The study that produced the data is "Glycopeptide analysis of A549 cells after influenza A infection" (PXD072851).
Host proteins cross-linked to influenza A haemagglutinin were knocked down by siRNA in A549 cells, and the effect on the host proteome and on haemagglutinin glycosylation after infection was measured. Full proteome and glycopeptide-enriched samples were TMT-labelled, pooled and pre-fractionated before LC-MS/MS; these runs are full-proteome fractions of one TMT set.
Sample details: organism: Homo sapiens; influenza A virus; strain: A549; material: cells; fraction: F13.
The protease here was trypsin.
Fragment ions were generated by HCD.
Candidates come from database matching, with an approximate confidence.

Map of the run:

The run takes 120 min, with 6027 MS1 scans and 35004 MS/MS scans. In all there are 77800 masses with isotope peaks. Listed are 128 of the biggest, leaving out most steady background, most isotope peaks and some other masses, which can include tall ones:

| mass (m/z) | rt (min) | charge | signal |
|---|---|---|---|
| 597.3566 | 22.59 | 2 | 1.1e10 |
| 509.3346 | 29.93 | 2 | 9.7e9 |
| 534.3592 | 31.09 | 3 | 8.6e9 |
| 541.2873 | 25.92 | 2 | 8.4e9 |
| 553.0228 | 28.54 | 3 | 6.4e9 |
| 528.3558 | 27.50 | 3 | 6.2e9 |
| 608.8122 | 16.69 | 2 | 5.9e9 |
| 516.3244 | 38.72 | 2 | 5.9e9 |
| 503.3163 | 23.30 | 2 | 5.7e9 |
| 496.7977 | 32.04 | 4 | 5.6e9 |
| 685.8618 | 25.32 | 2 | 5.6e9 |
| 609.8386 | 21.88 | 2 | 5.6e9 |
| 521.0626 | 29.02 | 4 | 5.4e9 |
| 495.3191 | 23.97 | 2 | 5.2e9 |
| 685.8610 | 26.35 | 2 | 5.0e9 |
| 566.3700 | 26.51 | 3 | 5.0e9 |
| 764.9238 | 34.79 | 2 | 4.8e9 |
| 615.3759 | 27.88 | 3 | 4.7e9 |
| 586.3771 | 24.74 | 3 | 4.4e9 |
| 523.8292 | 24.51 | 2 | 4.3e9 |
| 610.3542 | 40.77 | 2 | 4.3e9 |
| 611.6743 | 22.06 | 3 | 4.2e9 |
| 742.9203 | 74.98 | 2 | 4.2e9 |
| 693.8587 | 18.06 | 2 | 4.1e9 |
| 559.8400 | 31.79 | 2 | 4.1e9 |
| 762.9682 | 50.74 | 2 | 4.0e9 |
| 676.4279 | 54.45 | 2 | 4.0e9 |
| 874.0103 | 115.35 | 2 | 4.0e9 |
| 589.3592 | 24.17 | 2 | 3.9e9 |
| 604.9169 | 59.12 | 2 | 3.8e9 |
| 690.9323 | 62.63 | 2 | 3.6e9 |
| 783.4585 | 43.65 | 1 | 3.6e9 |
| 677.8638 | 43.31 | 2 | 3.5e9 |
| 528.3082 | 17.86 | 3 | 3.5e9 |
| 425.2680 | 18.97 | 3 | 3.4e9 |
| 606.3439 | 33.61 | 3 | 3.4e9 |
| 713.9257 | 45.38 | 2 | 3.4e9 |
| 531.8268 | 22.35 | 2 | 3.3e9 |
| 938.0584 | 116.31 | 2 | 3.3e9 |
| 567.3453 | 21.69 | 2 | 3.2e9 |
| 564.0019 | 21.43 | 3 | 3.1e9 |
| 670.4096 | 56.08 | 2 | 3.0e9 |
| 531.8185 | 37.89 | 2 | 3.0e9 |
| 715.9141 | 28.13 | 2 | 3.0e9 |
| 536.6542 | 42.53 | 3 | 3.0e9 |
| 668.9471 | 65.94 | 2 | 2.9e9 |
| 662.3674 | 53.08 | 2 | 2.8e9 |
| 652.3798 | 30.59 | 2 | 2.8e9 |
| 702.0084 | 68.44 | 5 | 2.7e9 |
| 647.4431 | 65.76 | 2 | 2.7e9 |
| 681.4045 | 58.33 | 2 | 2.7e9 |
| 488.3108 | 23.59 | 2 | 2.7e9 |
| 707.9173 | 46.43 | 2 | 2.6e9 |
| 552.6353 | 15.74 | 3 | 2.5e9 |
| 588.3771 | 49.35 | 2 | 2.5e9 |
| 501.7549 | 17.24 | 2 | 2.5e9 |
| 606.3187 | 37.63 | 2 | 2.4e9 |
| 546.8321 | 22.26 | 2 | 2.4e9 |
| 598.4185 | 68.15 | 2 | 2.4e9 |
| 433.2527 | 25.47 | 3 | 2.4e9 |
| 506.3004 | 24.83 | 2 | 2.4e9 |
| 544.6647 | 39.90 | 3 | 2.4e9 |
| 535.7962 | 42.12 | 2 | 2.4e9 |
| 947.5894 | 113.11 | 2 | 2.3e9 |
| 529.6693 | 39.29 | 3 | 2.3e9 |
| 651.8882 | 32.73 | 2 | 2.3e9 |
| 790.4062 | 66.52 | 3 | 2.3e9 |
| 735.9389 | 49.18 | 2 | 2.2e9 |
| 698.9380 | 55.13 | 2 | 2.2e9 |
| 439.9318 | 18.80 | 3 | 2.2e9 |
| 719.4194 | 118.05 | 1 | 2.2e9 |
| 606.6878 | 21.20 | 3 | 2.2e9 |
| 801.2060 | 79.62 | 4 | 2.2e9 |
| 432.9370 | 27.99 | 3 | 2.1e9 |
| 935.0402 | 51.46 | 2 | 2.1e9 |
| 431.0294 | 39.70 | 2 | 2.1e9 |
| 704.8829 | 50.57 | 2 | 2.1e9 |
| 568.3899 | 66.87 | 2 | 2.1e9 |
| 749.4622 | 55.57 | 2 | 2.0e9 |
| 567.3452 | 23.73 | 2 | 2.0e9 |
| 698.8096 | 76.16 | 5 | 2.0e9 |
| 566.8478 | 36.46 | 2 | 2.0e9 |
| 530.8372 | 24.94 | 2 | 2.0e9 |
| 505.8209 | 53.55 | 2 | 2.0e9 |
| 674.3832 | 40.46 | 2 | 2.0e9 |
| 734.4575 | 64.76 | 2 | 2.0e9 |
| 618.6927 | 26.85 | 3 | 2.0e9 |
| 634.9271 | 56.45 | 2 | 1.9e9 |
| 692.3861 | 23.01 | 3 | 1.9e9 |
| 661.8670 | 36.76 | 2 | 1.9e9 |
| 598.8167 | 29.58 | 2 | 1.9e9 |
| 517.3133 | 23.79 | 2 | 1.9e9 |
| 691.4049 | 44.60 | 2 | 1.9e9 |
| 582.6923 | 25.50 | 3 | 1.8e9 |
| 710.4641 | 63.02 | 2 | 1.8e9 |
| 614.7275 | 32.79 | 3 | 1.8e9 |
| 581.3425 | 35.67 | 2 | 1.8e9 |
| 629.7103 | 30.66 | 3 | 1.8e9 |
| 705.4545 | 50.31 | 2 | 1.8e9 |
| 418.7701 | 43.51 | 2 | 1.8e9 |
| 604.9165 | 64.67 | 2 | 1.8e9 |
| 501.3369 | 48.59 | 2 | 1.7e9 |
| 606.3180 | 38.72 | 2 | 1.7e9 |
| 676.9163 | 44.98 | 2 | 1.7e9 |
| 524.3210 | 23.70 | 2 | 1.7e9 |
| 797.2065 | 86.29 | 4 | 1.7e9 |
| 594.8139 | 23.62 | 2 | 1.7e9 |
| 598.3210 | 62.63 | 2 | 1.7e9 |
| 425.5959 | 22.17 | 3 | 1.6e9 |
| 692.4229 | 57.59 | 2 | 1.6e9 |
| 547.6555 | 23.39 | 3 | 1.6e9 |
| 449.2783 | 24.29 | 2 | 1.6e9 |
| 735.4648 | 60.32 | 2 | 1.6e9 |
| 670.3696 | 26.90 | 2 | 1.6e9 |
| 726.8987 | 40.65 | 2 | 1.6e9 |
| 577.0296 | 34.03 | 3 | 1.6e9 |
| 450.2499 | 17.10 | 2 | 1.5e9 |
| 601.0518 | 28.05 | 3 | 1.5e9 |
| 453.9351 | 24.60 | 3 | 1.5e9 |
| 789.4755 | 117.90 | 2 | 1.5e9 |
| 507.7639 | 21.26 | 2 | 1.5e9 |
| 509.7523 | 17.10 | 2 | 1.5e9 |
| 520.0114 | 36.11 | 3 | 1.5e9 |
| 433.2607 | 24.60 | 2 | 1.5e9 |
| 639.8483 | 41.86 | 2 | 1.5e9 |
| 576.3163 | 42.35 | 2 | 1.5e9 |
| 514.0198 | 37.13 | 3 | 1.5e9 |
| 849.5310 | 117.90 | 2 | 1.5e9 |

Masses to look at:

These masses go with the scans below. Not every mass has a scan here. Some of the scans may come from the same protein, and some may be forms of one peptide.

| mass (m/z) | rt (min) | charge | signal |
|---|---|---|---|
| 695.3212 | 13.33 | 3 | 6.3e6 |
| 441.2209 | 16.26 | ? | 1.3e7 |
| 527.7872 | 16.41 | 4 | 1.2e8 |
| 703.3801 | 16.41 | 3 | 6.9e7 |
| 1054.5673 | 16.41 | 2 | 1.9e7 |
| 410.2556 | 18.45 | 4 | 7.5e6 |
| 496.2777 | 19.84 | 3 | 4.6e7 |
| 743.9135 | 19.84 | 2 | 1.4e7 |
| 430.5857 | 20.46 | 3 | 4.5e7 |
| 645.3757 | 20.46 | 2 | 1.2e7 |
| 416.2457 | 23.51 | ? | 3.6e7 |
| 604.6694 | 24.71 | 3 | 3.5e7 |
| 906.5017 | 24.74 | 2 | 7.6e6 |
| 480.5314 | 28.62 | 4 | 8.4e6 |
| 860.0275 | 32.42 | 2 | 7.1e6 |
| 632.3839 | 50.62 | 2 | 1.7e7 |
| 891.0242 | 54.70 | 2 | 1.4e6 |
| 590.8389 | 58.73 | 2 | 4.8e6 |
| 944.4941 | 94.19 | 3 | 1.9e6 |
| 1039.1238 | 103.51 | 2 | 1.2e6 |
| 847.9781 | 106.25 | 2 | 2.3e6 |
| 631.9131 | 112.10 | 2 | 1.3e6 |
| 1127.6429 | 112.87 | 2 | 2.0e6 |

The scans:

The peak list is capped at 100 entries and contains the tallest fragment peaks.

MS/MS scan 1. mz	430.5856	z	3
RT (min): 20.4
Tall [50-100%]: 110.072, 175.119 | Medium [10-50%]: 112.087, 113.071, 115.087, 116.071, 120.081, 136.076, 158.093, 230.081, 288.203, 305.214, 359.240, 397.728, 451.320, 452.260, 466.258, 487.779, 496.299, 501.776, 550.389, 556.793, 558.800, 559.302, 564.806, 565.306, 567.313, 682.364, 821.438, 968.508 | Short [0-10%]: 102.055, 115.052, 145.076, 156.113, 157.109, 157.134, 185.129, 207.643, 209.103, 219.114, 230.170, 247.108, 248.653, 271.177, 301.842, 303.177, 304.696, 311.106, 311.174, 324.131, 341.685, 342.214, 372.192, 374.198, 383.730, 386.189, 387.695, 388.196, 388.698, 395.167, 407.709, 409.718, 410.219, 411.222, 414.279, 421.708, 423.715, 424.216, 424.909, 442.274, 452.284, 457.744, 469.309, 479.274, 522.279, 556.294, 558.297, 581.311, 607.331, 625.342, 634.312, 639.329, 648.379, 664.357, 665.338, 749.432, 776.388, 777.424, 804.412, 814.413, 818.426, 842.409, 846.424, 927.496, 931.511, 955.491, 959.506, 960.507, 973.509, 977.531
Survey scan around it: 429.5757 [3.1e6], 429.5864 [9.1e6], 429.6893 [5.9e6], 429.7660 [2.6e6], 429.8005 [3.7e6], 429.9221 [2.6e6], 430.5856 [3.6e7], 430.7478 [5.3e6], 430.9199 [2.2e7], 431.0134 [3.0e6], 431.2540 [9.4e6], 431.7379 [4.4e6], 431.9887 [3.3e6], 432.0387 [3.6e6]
Likeliest peptide: (+304.21)-FRGEHALR, confident, 99%
Peaks accounted for:
ion	m/z
y1	175.119
y2	288.203
y3	359.240
y4	496.299
y4++	248.653
y5	625.342
y6	682.364
y6++	341.685
b1	452.284
b2++	304.696
b4++	397.728
b5	931.511
b5++	466.258
b6++	501.776
y1-H2O	157.109
y1-NH3	158.093
y2-NH3	271.177
y3-NH3	342.214
y4-NH3	479.274
y5-H2O	607.331
y6-H2O	664.357
y6-NH3	665.338
y7-NH3	821.438
y7-NH3++	411.222
b3-NH3	648.379
b4-NH3	777.424
b5-NH3++	457.744
prec-NH3+++	424.909
internal-AL-CO	157.134
internal-AL	185.129
internal-HA	209.103
internal-GEH	324.131
internal-GEHA	395.167
immonium E	102.055
immonium H	110.072
immonium R-NH3	112.087
immonium F	120.081
tag ion	305.214

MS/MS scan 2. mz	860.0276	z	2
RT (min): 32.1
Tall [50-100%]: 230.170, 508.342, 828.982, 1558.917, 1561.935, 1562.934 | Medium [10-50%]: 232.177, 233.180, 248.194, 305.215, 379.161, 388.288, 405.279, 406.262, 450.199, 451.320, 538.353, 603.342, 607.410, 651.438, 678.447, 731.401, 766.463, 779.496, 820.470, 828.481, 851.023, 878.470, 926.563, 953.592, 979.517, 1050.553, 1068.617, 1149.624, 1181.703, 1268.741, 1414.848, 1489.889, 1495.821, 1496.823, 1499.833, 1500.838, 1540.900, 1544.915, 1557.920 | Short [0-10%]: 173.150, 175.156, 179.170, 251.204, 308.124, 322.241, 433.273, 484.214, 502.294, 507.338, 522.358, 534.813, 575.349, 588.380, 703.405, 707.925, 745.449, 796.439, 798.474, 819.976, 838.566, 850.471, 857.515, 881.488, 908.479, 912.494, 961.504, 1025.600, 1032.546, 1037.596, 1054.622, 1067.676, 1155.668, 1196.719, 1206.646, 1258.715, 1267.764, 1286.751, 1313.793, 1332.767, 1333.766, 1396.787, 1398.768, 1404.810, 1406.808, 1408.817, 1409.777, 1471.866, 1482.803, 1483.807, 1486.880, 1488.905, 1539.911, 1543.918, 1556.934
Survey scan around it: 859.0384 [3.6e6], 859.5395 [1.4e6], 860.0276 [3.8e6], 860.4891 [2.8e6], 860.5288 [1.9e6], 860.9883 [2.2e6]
Likeliest peptide: (+304.21)-TK(+304.21)DDISK(+304.21), confident, 99%
Peaks accounted for:
ion	m/z
y1	451.320
y2	538.353
y3	651.438
y4	766.463
y5	881.488
y6	1313.793
b1	406.262
b2	838.566
b3	953.592
b4	1068.617
b4++	534.813
b5	1181.703
b6	1268.741
prec-H2O++	851.023
tag ion	305.215

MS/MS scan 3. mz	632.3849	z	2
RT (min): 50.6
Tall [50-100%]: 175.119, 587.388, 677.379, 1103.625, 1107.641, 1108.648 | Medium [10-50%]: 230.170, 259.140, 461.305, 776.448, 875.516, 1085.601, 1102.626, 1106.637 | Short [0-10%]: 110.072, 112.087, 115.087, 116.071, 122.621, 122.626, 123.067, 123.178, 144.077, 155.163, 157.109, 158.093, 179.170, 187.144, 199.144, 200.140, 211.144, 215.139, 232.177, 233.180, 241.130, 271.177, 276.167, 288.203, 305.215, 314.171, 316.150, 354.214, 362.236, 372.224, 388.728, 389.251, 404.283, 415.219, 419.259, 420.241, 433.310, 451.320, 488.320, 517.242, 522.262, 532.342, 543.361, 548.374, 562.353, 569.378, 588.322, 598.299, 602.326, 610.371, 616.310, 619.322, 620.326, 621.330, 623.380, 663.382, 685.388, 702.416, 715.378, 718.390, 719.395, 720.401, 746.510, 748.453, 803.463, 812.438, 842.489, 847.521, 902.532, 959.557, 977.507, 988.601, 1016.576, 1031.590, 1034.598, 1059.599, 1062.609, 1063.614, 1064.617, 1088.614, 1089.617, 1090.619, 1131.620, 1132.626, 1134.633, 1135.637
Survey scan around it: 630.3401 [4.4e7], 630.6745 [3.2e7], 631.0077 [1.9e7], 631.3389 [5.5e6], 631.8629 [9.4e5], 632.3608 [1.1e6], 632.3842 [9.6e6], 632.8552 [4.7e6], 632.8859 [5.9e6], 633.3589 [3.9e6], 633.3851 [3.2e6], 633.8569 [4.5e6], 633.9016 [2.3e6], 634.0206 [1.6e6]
Likeliest peptide: (+304.21)-GVTDVVITR, confident, 99%
Peaks accounted for:
ion	m/z
y1	175.119
y2	276.167
y3	389.251
y4	488.320
y5	587.388
y6	702.416
y7	803.463
y8	902.532
b1	362.236
b2	461.305
b3	562.353
b4	677.379
b5	776.448
b6	875.516
b7	988.601
y1-H2O	157.109
y1-NH3	158.093
y2-NH3	259.140
y3-NH3	372.224
y5-H2O	569.378
y6-NH3	685.388
a2	433.310
a5	748.453
a6	847.521
prec-H2O++	623.380
internal-IT-CO	187.144
internal-VV	199.144
internal-IT	215.139
internal-DVV	314.171
internal-VTD	316.150
internal-VTDV	415.219
immonium R-NH3	112.087
tag ion	305.215
Further peaks fit a co-eluting peptide: (+304.21)-NLMGQELR/2 at m/z 632.86, with y2 288.203, b2 532.342, y5 602.326, b3 663.382, b4 720.401, b6 977.507

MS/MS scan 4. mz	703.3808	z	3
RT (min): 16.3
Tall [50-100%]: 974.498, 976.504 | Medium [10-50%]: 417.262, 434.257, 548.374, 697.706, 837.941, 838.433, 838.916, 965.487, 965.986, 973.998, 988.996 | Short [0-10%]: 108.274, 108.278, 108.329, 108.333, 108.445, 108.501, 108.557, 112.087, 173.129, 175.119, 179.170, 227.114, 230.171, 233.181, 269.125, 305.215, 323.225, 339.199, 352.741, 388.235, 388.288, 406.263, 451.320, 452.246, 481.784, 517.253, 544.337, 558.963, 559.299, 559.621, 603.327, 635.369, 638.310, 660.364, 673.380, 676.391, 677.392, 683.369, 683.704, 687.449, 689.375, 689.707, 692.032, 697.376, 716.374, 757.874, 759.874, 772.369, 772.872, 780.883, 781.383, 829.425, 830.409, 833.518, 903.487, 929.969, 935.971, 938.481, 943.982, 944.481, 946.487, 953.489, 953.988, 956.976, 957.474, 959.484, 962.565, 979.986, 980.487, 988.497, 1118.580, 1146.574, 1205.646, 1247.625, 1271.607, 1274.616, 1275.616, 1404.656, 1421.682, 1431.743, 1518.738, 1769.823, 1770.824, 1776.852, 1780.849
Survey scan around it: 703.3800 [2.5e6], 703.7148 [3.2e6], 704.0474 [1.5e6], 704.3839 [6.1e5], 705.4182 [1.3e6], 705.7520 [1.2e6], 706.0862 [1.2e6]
Likeliest peptide: (+304.21)-ESRPENEEERPK(+304.21), confident, 99%
Peaks accounted for:
ion	m/z
y1	451.320
y2	548.374
y3++	352.741
y4	833.518
y4++	417.262
y5	962.565
y5++	481.784
y7	1205.646
y7++	603.327
y9	1431.743
y9++	716.374
y11++	837.941
y11+++	558.963
b1	434.257
b3	677.392
b3++	339.199
b5	903.487
b5++	452.246
b7	1146.574
b8	1275.616
b8++	638.310
b9	1404.656
b10++	780.883
y3-NH3	687.449
b3-NH3	660.364
b10-NH3++	772.369
a1	406.263
a7	1118.580
a8	1247.625
prec-H2O+++	697.376
prec-NH3+++	697.706
immonium R-NH3	112.087
tag ion	305.215
y11+++ iso1	559.299
b10-NH3++ iso1	772.872
b10++ iso1	781.383

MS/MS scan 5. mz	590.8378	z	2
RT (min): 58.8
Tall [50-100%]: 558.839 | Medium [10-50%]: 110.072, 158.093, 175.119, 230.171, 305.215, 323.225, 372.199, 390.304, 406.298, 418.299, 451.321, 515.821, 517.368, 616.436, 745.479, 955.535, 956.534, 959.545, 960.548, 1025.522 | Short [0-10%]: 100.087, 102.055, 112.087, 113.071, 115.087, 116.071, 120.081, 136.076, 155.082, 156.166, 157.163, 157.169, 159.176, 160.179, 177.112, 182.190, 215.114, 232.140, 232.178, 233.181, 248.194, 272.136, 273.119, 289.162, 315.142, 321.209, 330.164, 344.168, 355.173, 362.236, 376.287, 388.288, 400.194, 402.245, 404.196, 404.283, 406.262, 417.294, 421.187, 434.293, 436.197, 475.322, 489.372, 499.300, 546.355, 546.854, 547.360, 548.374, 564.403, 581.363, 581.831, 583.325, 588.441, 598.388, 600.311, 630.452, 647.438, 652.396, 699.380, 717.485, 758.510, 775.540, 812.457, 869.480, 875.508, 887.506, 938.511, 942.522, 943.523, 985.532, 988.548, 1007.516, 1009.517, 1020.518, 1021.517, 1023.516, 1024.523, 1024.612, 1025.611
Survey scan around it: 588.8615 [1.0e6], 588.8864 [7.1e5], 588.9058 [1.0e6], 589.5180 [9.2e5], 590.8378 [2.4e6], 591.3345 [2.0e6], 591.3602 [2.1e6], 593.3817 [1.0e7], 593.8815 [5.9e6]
Likeliest peptide: (+304.21)-LVVEM(+15.99)GGR, confident, 99%
Peaks accounted for:
ion	m/z
y1	175.119
y2	232.140
y3	289.162
y4	436.197
b1	418.299
b2	517.368
b3	616.436
b4	745.479
y1-NH3	158.093
y2-NH3	215.114
y3-NH3	272.136
y4-CH4SO	372.199
y6-CH4SO	600.311
y7-CH4SO	699.380
b7-H2O	988.548
a1	390.304
a2	489.372
a3	588.441
a4	717.485
prec-CH4SO++	558.839
prec-H2O++	581.831
immonium E	102.055
immonium R-NH3	112.087
tag ion	305.215

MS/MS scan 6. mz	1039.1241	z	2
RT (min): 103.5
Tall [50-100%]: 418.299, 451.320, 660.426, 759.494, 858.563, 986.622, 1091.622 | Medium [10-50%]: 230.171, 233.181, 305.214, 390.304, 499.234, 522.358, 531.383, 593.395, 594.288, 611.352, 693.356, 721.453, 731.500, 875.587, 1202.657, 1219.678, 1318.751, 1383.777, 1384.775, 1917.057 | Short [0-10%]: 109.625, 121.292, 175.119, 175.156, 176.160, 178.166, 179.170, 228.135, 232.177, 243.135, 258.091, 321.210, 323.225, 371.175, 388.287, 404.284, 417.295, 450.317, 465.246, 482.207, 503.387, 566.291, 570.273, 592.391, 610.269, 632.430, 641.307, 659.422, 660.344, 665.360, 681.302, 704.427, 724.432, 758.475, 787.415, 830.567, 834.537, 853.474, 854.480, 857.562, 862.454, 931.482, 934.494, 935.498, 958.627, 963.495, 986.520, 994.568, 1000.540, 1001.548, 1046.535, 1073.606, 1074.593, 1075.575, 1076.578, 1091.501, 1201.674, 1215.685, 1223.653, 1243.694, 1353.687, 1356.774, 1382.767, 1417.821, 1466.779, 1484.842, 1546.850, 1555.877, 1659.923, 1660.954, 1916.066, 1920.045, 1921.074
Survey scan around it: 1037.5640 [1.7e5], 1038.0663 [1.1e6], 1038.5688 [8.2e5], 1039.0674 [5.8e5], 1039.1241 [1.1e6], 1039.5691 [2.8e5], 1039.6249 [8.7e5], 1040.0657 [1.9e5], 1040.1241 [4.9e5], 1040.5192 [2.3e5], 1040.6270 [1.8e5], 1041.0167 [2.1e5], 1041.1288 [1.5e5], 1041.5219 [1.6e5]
Likeliest peptide: (+304.21)-LLEVVQPC(+57.02)LQAAK(+304.21), confident, 99%
Peaks accounted for:
ion	m/z
y1	451.320
y2	522.358
y3	593.395
y4	721.453
y5	834.537
y6	994.568
y7	1091.622
y8	1219.678
y9	1318.751
y10	1417.821
y11	1546.850
b1	418.299
b2	531.383
b3	660.426
b4	759.494
b5	858.563
b6	986.622
b8	1243.694
b10	1484.842
b11	1555.877
y4-NH3	704.427
y7-NH3	1074.593
y8-NH3	1202.657
a1	390.304
a2	503.387
a3	632.430
a4	731.500
a5	830.567
a6	958.627
internal-VQ	228.135
internal-LE	243.135
internal-PC(+57.02)	258.091
internal-PC(+57.02)L	371.175
internal-QPC(+57.02)L	499.234
internal-PC(+57.02)LQA	570.273
internal-PC(+57.02)LQAA	641.307
tag ion	305.214
Further peaks fit a co-eluting peptide: (+304.21)-C(+57.02)EVPATLFEIC(+57.02)K(+304.21)/2 at m/z 1038.06, with b2 594.288, y2 611.352, b3 693.356, y3 724.432, y4 853.474, y5 1000.540, b7 1075.575, y9 1382.767

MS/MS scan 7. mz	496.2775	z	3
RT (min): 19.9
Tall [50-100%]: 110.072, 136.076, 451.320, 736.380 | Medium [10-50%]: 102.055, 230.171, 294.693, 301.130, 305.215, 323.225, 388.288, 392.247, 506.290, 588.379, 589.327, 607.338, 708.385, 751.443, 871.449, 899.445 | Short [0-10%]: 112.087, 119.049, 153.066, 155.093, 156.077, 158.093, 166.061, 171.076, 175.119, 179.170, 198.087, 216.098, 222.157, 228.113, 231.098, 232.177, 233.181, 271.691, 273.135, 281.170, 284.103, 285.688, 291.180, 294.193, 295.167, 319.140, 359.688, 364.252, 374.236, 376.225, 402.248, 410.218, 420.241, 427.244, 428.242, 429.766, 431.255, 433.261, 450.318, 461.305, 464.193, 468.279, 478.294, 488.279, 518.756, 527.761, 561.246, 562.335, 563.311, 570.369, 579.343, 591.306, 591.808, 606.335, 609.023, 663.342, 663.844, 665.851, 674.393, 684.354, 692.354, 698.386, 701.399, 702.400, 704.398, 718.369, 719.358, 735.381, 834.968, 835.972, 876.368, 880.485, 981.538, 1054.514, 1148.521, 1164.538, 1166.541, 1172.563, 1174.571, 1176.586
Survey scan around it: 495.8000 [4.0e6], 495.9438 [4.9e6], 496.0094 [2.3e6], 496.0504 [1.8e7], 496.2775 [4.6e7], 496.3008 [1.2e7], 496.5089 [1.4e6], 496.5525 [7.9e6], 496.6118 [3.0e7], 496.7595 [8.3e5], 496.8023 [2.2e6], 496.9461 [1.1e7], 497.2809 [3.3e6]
Likeliest peptide: (+304.21)-SNTEYHK(+304.21), confident, 99%
Peaks accounted for:
ion	m/z
y1	451.320
y2	588.379
y2++	294.693
y3	751.443
y3++	376.225
y4	880.485
y5	981.538
b1	392.247
b2	506.290
b3	607.338
b4	736.380
b5	899.445
b6++	518.756
y2-H2O	570.369
b2-H2O	488.279
b3-H2O	589.327
b4-H2O	718.369
b4-NH3	719.358
a1	364.252
a2	478.294
a3	579.343
a4	708.385
a5	871.449
internal-NT-H2O	198.087
internal-NT	216.098
internal-TE	231.098
internal-YH-CO	273.135
internal-YH	301.130
immonium E	102.055
immonium H	110.072
immonium Y	136.076
tag ion	305.215

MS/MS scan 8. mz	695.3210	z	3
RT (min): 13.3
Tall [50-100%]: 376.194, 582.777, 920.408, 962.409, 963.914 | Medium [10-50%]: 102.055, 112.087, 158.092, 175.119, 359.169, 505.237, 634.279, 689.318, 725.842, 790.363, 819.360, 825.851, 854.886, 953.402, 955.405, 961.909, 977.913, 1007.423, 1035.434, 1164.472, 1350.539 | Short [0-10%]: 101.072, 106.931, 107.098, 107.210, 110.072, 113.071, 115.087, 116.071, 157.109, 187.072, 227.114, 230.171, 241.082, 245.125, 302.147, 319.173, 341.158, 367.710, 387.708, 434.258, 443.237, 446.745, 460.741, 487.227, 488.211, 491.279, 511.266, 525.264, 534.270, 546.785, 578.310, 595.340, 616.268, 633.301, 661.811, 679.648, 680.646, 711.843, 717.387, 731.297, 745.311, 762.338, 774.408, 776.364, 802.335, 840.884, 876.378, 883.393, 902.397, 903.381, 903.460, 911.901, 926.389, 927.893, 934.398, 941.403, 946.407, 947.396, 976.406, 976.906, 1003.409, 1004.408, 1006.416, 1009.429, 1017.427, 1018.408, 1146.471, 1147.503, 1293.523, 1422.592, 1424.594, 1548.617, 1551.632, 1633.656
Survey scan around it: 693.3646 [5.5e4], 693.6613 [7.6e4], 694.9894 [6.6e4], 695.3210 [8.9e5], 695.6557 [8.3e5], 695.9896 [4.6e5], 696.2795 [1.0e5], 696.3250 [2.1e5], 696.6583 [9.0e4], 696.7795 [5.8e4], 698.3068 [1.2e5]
Likeliest peptide: (+304.21)-EGSRGEEDTGQEEGGSR, confident, 99%
Peaks accounted for:
ion	m/z
y1	175.119
y3	319.173
y4	376.194
y5	505.237
y6	634.279
y7	762.338
y8	819.360
y9	920.408
y10	1035.434
y11	1164.472
y12	1293.523
y13	1350.539
y16++	825.851
b1	434.258
b2	491.279
b3	578.310
b4++	367.710
b6++	460.741
b7++	525.264
b8++	582.777
b9++	633.301
b10++	661.811
b11++	725.842
b12++	790.363
b13++	854.886
b14++	883.393
b15++	911.901
y1-H2O	157.109
y1-NH3	158.092
y2-NH3	245.125
y3-NH3	302.147
y4-NH3	359.169
y5-H2O	487.227
y5-NH3	488.211
y6-H2O	616.268
y7-NH3	745.311
y8-NH3	802.335
y9-H2O	902.397
y9-NH3	903.381
y10-H2O	1017.427
y10-NH3	1018.408
y11-H2O	1146.471
y16-NH3	1633.656
b4-NH3	717.387
b5-NH3	774.408
b5-NH3++	387.708
b16-H2O++	946.407
prec-H2O+++	689.318
internal-GE	187.072
immonium Q	101.072
immonium E	102.055
immonium R-NH3	112.087

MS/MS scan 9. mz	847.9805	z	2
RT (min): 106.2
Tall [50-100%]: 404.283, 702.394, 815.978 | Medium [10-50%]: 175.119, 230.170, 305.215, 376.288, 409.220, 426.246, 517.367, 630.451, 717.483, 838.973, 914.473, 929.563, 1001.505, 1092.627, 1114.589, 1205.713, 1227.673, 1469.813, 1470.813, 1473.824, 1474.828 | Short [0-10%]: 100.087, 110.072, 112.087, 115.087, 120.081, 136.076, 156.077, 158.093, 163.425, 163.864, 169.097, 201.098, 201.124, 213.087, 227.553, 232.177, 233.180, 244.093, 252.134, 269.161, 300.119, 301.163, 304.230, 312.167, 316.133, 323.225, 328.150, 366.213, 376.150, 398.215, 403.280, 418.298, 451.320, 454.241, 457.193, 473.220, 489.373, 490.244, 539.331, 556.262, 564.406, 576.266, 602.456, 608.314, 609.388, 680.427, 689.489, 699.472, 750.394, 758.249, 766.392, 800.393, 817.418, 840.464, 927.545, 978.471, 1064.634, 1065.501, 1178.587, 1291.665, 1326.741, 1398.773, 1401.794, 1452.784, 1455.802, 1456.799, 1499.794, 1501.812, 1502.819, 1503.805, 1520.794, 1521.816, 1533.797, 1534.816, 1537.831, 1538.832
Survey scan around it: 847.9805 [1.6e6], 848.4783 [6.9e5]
Likeliest peptide: (+304.21)-VLLSPDYLPAM(+15.99)R, confident, 99%
Peaks accounted for:
ion	m/z
y1	175.119
y4	490.244
y6	766.392
y8	978.471
y9	1065.501
y10	1178.587
y11	1291.665
b1	404.283
b2	517.367
b3	630.451
b4	717.483
b6	929.563
b7	1092.627
b8	1205.713
y1-NH3	158.093
y4-CH4SO	426.246
y4-NH3	473.220
y5-CH4SO	539.331
y6-CH4SO	702.394
y7-CH4SO	817.418
y8-CH4SO	914.473
y9-CH4SO	1001.505
y10-CH4SO	1114.589
y11-CH4SO	1227.673
b4-H2O	699.472
b11-H2O	1502.819
a1	376.288
a2	489.373
a3	602.456
a4	689.489
a7	1064.634
prec-CH4SO++	815.978
prec-H2O++	838.973
internal-SPD	300.119
internal-PAM(+15.99)	316.133
internal-PDY	376.150
immonium R-NH3	112.087
immonium Y	136.076
tag ion	305.215

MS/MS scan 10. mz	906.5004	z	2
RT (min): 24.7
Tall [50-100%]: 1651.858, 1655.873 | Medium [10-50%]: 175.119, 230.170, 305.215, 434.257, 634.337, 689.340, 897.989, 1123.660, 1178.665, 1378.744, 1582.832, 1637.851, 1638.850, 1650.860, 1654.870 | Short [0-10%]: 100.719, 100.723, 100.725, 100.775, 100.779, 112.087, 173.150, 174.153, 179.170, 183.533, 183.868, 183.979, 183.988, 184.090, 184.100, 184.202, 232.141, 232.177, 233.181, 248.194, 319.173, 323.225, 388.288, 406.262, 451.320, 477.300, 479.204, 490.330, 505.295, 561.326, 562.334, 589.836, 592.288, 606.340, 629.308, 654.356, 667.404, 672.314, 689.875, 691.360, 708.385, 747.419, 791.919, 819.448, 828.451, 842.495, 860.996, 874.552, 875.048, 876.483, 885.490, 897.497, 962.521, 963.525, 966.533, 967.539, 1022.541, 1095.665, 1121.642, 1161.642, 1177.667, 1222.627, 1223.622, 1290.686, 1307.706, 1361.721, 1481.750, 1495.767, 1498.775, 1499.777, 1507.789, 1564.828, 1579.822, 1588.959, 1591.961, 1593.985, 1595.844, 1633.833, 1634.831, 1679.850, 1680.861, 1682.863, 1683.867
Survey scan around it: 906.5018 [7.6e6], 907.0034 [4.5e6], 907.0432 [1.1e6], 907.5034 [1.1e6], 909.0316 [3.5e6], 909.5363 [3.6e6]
Likeliest peptide: (+304.21)-EAEGK(+304.21)PLC(+57.02)SGR, confident, 99%
Peaks accounted for:
ion	m/z
y1	175.119
y2	232.141
y3	319.173
y4	479.204
y5	592.288
y6	689.340
y7	1121.642
y7++	561.326
y8	1178.665
y8++	589.836
y9	1307.706
y9++	654.356
y10	1378.744
y10++	689.875
b1	434.257
b2	505.295
b3	634.337
b4	691.360
b5	1123.660
b5++	562.334
b7++	667.404
b8++	747.419
b10++	819.448
y6-NH3	672.314
y8-NH3	1161.642
y9-NH3	1290.686
y10-NH3	1361.721
a1	406.262
a2	477.300
a3	606.340
a5	1095.665
prec-H2O++	897.497
prec-NH3++	897.989
immonium R-NH3	112.087
tag ion	305.215

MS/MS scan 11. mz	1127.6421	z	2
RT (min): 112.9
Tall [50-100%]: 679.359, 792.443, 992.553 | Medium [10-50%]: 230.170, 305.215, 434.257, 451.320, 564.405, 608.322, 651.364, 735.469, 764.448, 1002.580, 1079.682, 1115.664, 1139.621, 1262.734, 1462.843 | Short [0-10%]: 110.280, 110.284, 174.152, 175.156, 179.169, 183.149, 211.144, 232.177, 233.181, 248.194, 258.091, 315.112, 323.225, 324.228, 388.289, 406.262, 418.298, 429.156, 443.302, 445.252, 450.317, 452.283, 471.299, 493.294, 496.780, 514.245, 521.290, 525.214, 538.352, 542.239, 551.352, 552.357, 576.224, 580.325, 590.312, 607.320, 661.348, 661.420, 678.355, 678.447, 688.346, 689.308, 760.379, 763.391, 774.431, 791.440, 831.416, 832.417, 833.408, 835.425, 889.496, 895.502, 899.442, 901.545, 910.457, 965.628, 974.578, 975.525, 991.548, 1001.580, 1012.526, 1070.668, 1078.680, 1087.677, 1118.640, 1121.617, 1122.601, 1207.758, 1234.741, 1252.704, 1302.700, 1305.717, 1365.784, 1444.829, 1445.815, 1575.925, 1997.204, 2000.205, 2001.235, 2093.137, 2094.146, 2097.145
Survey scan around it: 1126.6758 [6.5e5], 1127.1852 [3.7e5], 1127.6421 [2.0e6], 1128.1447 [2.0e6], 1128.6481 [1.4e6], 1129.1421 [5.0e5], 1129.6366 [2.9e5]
Likeliest peptide: (+304.21)-ESSALPLLFPC(+57.02)GNLK(+304.21), confident, 99%
Peaks accounted for:
ion	m/z
y1	451.320
y2	564.405
y3	678.447
y4	735.469
y5	895.502
y6	992.553
y7	1139.621
y8	1252.704
y9	1365.784
y10	1462.843
y11	1575.925
b1	434.257
b2	521.290
b3	608.322
b4	679.359
b5	792.443
b6	889.496
b7	1002.580
b8	1115.664
b9	1262.734
y3-NH3	661.420
y6-NH3	975.525
y7-NH3	1122.601
y10-NH3	1445.815
b3-H2O	590.312
b4-H2O	661.348
b5-H2O	774.431
a1	406.262
a2	493.294
a3	580.325
a4	651.364
a5	764.448
a9	1234.741
prec-H2O++	1118.640
internal-LP-CO	183.149
internal-LP	211.144
internal-PC(+57.02)	258.091
internal-PC(+57.02)G	315.112
internal-LPL	324.228
internal-PC(+57.02)GN	429.156
internal-PLLF	471.299
internal-PC(+57.02)GNL	542.239
tag ion	305.215

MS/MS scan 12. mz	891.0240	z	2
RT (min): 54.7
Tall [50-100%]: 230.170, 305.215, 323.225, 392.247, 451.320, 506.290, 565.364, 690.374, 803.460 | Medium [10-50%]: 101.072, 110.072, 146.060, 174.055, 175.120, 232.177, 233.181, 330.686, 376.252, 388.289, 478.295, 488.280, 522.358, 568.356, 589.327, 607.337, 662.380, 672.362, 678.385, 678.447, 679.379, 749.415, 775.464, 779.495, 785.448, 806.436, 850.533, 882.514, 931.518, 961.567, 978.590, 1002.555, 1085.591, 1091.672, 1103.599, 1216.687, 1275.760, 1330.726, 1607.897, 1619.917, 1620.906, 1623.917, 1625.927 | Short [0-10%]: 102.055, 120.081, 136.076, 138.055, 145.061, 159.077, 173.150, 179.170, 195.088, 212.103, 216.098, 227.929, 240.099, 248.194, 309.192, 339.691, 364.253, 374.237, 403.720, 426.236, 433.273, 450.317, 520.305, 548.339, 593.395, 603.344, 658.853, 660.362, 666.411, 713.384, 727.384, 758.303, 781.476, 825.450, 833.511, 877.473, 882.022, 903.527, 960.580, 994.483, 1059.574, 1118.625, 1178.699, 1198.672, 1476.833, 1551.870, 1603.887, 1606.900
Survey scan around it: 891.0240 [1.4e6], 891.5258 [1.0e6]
Likeliest peptide: (+304.21)-SNPSIQATLNK(+304.21), confident, 99%
Peaks accounted for:
ion	m/z
y1	451.320
y2	565.364
y3	678.447
y4	779.495
y5	850.533
y6	978.590
y7	1091.672
y8	1178.699
y9	1275.760
b1	392.247
b2	506.290
b3	603.344
b4	690.374
b5	803.460
b6	931.518
b7	1002.555
b8	1103.599
b9	1216.687
b10	1330.726
y2-NH3	548.339
y5-NH3	833.511
y6-H2O	960.580
y6-NH3	961.567
b2-H2O	488.280
b4-H2O	672.362
b5-H2O	785.448
b8-H2O	1085.591
b9-H2O	1198.672
a1	364.253
a2	478.295
a4	662.380
a5	775.464
a6	903.527
prec-H2O++	882.022
prec-NH3++	882.514
internal-NP	212.103
internal-PSIQ	426.236
immonium Q	101.072
tag ion	305.215

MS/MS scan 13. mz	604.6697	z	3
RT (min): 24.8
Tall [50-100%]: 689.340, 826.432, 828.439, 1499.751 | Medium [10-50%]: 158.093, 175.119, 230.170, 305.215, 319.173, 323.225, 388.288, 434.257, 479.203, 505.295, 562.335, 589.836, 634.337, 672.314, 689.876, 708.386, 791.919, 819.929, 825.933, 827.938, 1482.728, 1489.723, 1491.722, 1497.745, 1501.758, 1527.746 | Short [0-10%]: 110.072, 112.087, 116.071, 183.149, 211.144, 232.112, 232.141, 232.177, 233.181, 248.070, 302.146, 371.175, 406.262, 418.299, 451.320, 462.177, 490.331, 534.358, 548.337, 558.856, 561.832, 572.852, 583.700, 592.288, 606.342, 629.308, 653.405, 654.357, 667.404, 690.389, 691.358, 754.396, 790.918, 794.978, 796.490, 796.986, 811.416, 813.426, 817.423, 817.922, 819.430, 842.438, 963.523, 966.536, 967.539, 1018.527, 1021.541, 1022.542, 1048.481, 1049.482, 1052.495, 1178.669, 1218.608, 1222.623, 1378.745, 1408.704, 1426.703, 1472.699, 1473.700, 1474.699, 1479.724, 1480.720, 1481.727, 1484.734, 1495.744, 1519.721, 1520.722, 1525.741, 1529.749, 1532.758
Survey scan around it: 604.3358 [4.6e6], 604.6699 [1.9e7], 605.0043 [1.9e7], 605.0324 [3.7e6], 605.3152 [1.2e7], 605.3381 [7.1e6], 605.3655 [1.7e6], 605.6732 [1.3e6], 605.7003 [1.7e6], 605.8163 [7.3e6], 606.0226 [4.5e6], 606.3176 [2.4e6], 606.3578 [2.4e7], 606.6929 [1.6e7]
The same neutral mass as scan 10, in a different charge state and at about the same time. Recurring here: scan 10's y4, y5, y6, y8, y8++, y9++, y10 and y10++.
Likeliest peptide: (+304.21)-EAEGK(+304.21)PLC(+57.02)SGR, confident, 99%
Peaks accounted for:
ion	m/z
y1	175.119
y2	232.141
y3	319.173
y4	479.203
y5	592.288
y6	689.340
y8	1178.669
y8++	589.836
y9++	654.357
y10	1378.745
y10++	689.876
b1	434.257
b2	505.295
b3	634.337
b4	691.358
b5++	562.335
b7++	667.404
y1-NH3	158.093
y3-NH3	302.146
y4-NH3	462.177
y6-NH3	672.314
a1	406.262
a3	606.342
internal-PLC(+57.02)	371.175
immonium R-NH3	112.087
tag ion	305.215

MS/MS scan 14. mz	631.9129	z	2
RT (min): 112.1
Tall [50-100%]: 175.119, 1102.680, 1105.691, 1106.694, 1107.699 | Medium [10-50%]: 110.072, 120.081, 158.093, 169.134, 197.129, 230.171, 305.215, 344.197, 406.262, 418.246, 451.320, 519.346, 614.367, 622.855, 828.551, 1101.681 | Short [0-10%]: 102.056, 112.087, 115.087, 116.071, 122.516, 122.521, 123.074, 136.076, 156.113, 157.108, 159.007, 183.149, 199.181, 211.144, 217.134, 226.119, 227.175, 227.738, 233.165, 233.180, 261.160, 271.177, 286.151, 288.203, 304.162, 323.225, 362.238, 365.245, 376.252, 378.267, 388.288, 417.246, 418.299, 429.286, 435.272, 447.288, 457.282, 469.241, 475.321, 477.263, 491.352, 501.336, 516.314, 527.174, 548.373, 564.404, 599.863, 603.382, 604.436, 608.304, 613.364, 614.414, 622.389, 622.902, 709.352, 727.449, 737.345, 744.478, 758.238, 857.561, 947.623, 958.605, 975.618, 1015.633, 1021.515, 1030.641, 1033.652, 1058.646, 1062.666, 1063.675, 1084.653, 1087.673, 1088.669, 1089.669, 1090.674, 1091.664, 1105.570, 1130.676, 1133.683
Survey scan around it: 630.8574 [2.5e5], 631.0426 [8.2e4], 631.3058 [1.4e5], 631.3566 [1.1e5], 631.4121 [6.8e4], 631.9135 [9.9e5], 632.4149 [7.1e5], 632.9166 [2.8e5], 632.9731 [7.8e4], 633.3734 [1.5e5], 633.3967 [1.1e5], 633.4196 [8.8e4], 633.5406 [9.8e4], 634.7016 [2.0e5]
Likeliest peptide: (+304.21)-TLLPVFLR, probable, 95%
Peaks accounted for:
ion	m/z
y1	175.119
y2	288.203
y3	435.272
y6	744.478
y7	857.561
y7++	429.286
b1	406.262
b2	519.346
b5	828.551
b6	975.618
y1-H2O	157.108
y1-NH3	158.093
y2-NH3	271.177
y3-NH3	418.246
y5-NH3	614.367
y6-NH3	727.449
b2-H2O	501.336
b3-H2O	614.414
a1	378.267
a2	491.352
a3	604.436
a6	947.623
prec-H2O++	622.902
internal-PVF	344.197
internal-LPVF	457.282
immonium R-NH3	112.087
immonium F	120.081
tag ion	305.215

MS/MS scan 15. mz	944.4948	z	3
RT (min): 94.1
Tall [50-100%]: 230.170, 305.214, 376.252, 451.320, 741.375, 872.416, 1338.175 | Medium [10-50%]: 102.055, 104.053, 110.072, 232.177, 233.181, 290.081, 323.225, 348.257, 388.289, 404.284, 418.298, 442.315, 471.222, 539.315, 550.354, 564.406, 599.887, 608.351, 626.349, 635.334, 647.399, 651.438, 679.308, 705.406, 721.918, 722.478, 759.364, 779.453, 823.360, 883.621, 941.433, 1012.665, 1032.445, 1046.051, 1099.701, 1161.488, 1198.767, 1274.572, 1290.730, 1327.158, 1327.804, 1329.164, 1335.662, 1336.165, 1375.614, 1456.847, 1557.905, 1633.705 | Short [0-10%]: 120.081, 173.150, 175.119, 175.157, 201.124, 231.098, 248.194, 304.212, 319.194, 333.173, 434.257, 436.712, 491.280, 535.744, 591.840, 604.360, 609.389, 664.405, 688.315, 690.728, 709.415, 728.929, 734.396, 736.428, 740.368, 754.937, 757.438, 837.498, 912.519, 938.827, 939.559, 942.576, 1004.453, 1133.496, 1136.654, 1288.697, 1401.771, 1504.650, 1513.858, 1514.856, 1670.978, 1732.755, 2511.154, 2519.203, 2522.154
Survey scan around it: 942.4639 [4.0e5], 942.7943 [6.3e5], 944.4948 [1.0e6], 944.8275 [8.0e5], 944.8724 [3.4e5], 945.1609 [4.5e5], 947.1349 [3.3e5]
Likeliest peptide: (+304.21)-AYSDMC(+57.02)ELTEEVSEK(+304.21)K(+304.21), confident, 99%
Peaks accounted for:
ion	m/z
y1	451.320
y2	883.621
y2++	442.315
y3	1012.665
y4	1099.701
y4++	550.354
y5	1198.767
y5++	599.887
y6	1327.804
y6++	664.405
y7	1456.847
y7++	728.929
y8	1557.905
y8++	779.453
y9	1670.978
y12++	1046.051
b1	376.252
b2	539.315
b3	626.349
b4	741.375
b5	872.416
b6	1032.445
b7	1161.488
b8	1274.572
b9	1375.614
b10	1504.650
b11	1633.705
a1	348.257
a6	1004.453
a7	1133.496
internal-TE	231.098
internal-C(+57.02)E	290.081
immonium E	102.055
immonium M	104.053
tag ion	305.214

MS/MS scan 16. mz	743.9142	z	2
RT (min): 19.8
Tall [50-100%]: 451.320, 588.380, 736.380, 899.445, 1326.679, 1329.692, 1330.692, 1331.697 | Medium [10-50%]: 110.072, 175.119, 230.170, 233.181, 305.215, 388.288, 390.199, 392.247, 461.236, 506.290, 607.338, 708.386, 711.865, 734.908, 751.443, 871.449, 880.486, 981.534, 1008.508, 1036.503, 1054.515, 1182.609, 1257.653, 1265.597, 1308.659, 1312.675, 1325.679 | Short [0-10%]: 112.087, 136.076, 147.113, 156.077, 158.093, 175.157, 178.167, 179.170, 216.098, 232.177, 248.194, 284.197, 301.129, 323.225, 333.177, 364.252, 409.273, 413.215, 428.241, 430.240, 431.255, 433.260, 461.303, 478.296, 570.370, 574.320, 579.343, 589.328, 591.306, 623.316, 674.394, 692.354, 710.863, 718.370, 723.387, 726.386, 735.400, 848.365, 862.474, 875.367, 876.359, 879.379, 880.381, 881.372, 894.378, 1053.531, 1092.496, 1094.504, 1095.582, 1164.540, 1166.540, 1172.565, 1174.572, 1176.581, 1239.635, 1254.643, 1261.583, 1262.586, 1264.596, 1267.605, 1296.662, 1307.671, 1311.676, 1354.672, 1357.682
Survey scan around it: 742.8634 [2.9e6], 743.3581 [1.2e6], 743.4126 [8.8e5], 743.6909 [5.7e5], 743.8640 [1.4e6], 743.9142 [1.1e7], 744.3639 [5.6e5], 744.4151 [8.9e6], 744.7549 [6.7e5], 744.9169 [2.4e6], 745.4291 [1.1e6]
The same neutral mass as scan 7, at another charge and at about the same time. Recurring here: scan 7's b3, b4, b5, y1, y2, y3, y4 and y5.
Likeliest peptide: (+304.21)-SNTEYHK(+304.21), confident, 99%
Peaks accounted for:
ion	m/z
y1	451.320
y2	588.380
y3	751.443
y4	880.486
y5	981.534
y6	1095.582
b1	392.247
b2	506.290
b3	607.338
b4	736.380
b5	899.445
b6	1036.503
y2-H2O	570.370
y4-H2O	862.474
b3-H2O	589.328
b4-H2O	718.370
a1	364.252
a2	478.296
a3	579.343
a4	708.386
a5	871.449
a6	1008.508
prec-H2O++	734.908
prec-NH3++	735.400
immonium H	110.072
immonium Y	136.076
tag ion	305.215

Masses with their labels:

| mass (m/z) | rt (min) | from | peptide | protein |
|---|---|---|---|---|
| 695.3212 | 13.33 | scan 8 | (+304.21)-EGSRGEEDTGQEEGGSR | HUWE1 |
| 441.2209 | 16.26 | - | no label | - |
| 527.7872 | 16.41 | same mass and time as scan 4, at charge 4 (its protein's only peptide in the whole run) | (+304.21)-ESRPENEEERPK(+304.21) | RP2 (rests on one peptide) |
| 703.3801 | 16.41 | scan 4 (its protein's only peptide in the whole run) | (+304.21)-ESRPENEEERPK(+304.21) | RP2 (rests on one peptide) |
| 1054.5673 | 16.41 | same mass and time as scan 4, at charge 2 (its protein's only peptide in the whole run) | (+304.21)-ESRPENEEERPK(+304.21) | RP2 (rests on one peptide) |
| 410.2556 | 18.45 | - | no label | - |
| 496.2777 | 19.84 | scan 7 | (+304.21)-SNTEYHK(+304.21) | HUWE1 |
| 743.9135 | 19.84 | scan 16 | (+304.21)-SNTEYHK(+304.21) | HUWE1 |
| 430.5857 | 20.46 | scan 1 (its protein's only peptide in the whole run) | (+304.21)-FRGEHALR | NDUFS8 (rests on one peptide) |
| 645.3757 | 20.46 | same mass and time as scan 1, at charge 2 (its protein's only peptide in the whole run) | (+304.21)-FRGEHALR | NDUFS8 (rests on one peptide) |
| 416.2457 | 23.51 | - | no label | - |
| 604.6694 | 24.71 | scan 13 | (+304.21)-EAEGK(+304.21)PLC(+57.02)SGR | ITGB5 |
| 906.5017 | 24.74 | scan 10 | (+304.21)-EAEGK(+304.21)PLC(+57.02)SGR | ITGB5 |
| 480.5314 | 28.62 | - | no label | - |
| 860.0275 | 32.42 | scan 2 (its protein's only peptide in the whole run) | (+304.21)-TK(+304.21)DDISK(+304.21) | SGPL1 (rests on one peptide) |
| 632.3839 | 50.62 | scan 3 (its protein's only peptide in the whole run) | (+304.21)-GVTDVVITR | OGFOD3 (rests on one peptide) |
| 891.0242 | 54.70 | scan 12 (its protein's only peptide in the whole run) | (+304.21)-SNPSIQATLNK(+304.21) | CRTC3 (rests on one peptide) |
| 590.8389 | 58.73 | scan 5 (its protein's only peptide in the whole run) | (+304.21)-LVVEM(+15.99)GGR | MRPL16 (rests on one peptide) |
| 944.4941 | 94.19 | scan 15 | (+304.21)-AYSDMC(+57.02)ELTEEVSEK(+304.21)K(+304.21) | RMDN3 |
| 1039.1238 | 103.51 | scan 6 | (+304.21)-LLEVVQPC(+57.02)LQAAK(+304.21) | HUWE1 |
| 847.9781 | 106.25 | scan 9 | (+304.21)-VLLSPDYLPAM(+15.99)R | HUWE1 |
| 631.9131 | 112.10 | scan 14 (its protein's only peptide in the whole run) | (+304.21)-TLLPVFLR | NLRX1 (rests on one peptide) |
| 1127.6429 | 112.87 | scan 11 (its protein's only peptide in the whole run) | (+304.21)-ESSALPLLFPC(+57.02)GNLK(+304.21) | Mgu (rests on one peptide) |

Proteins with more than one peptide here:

- Scans 6, 7, 8, 9 and 16: 4 peptides of E3 ubiquitin-protein ligase HUWE1 (HUWE1, Q7Z6Z7). These scans cover residues 633-644, 1296-1312, 1560-1572 and 4264-4270 of its 4374 residues.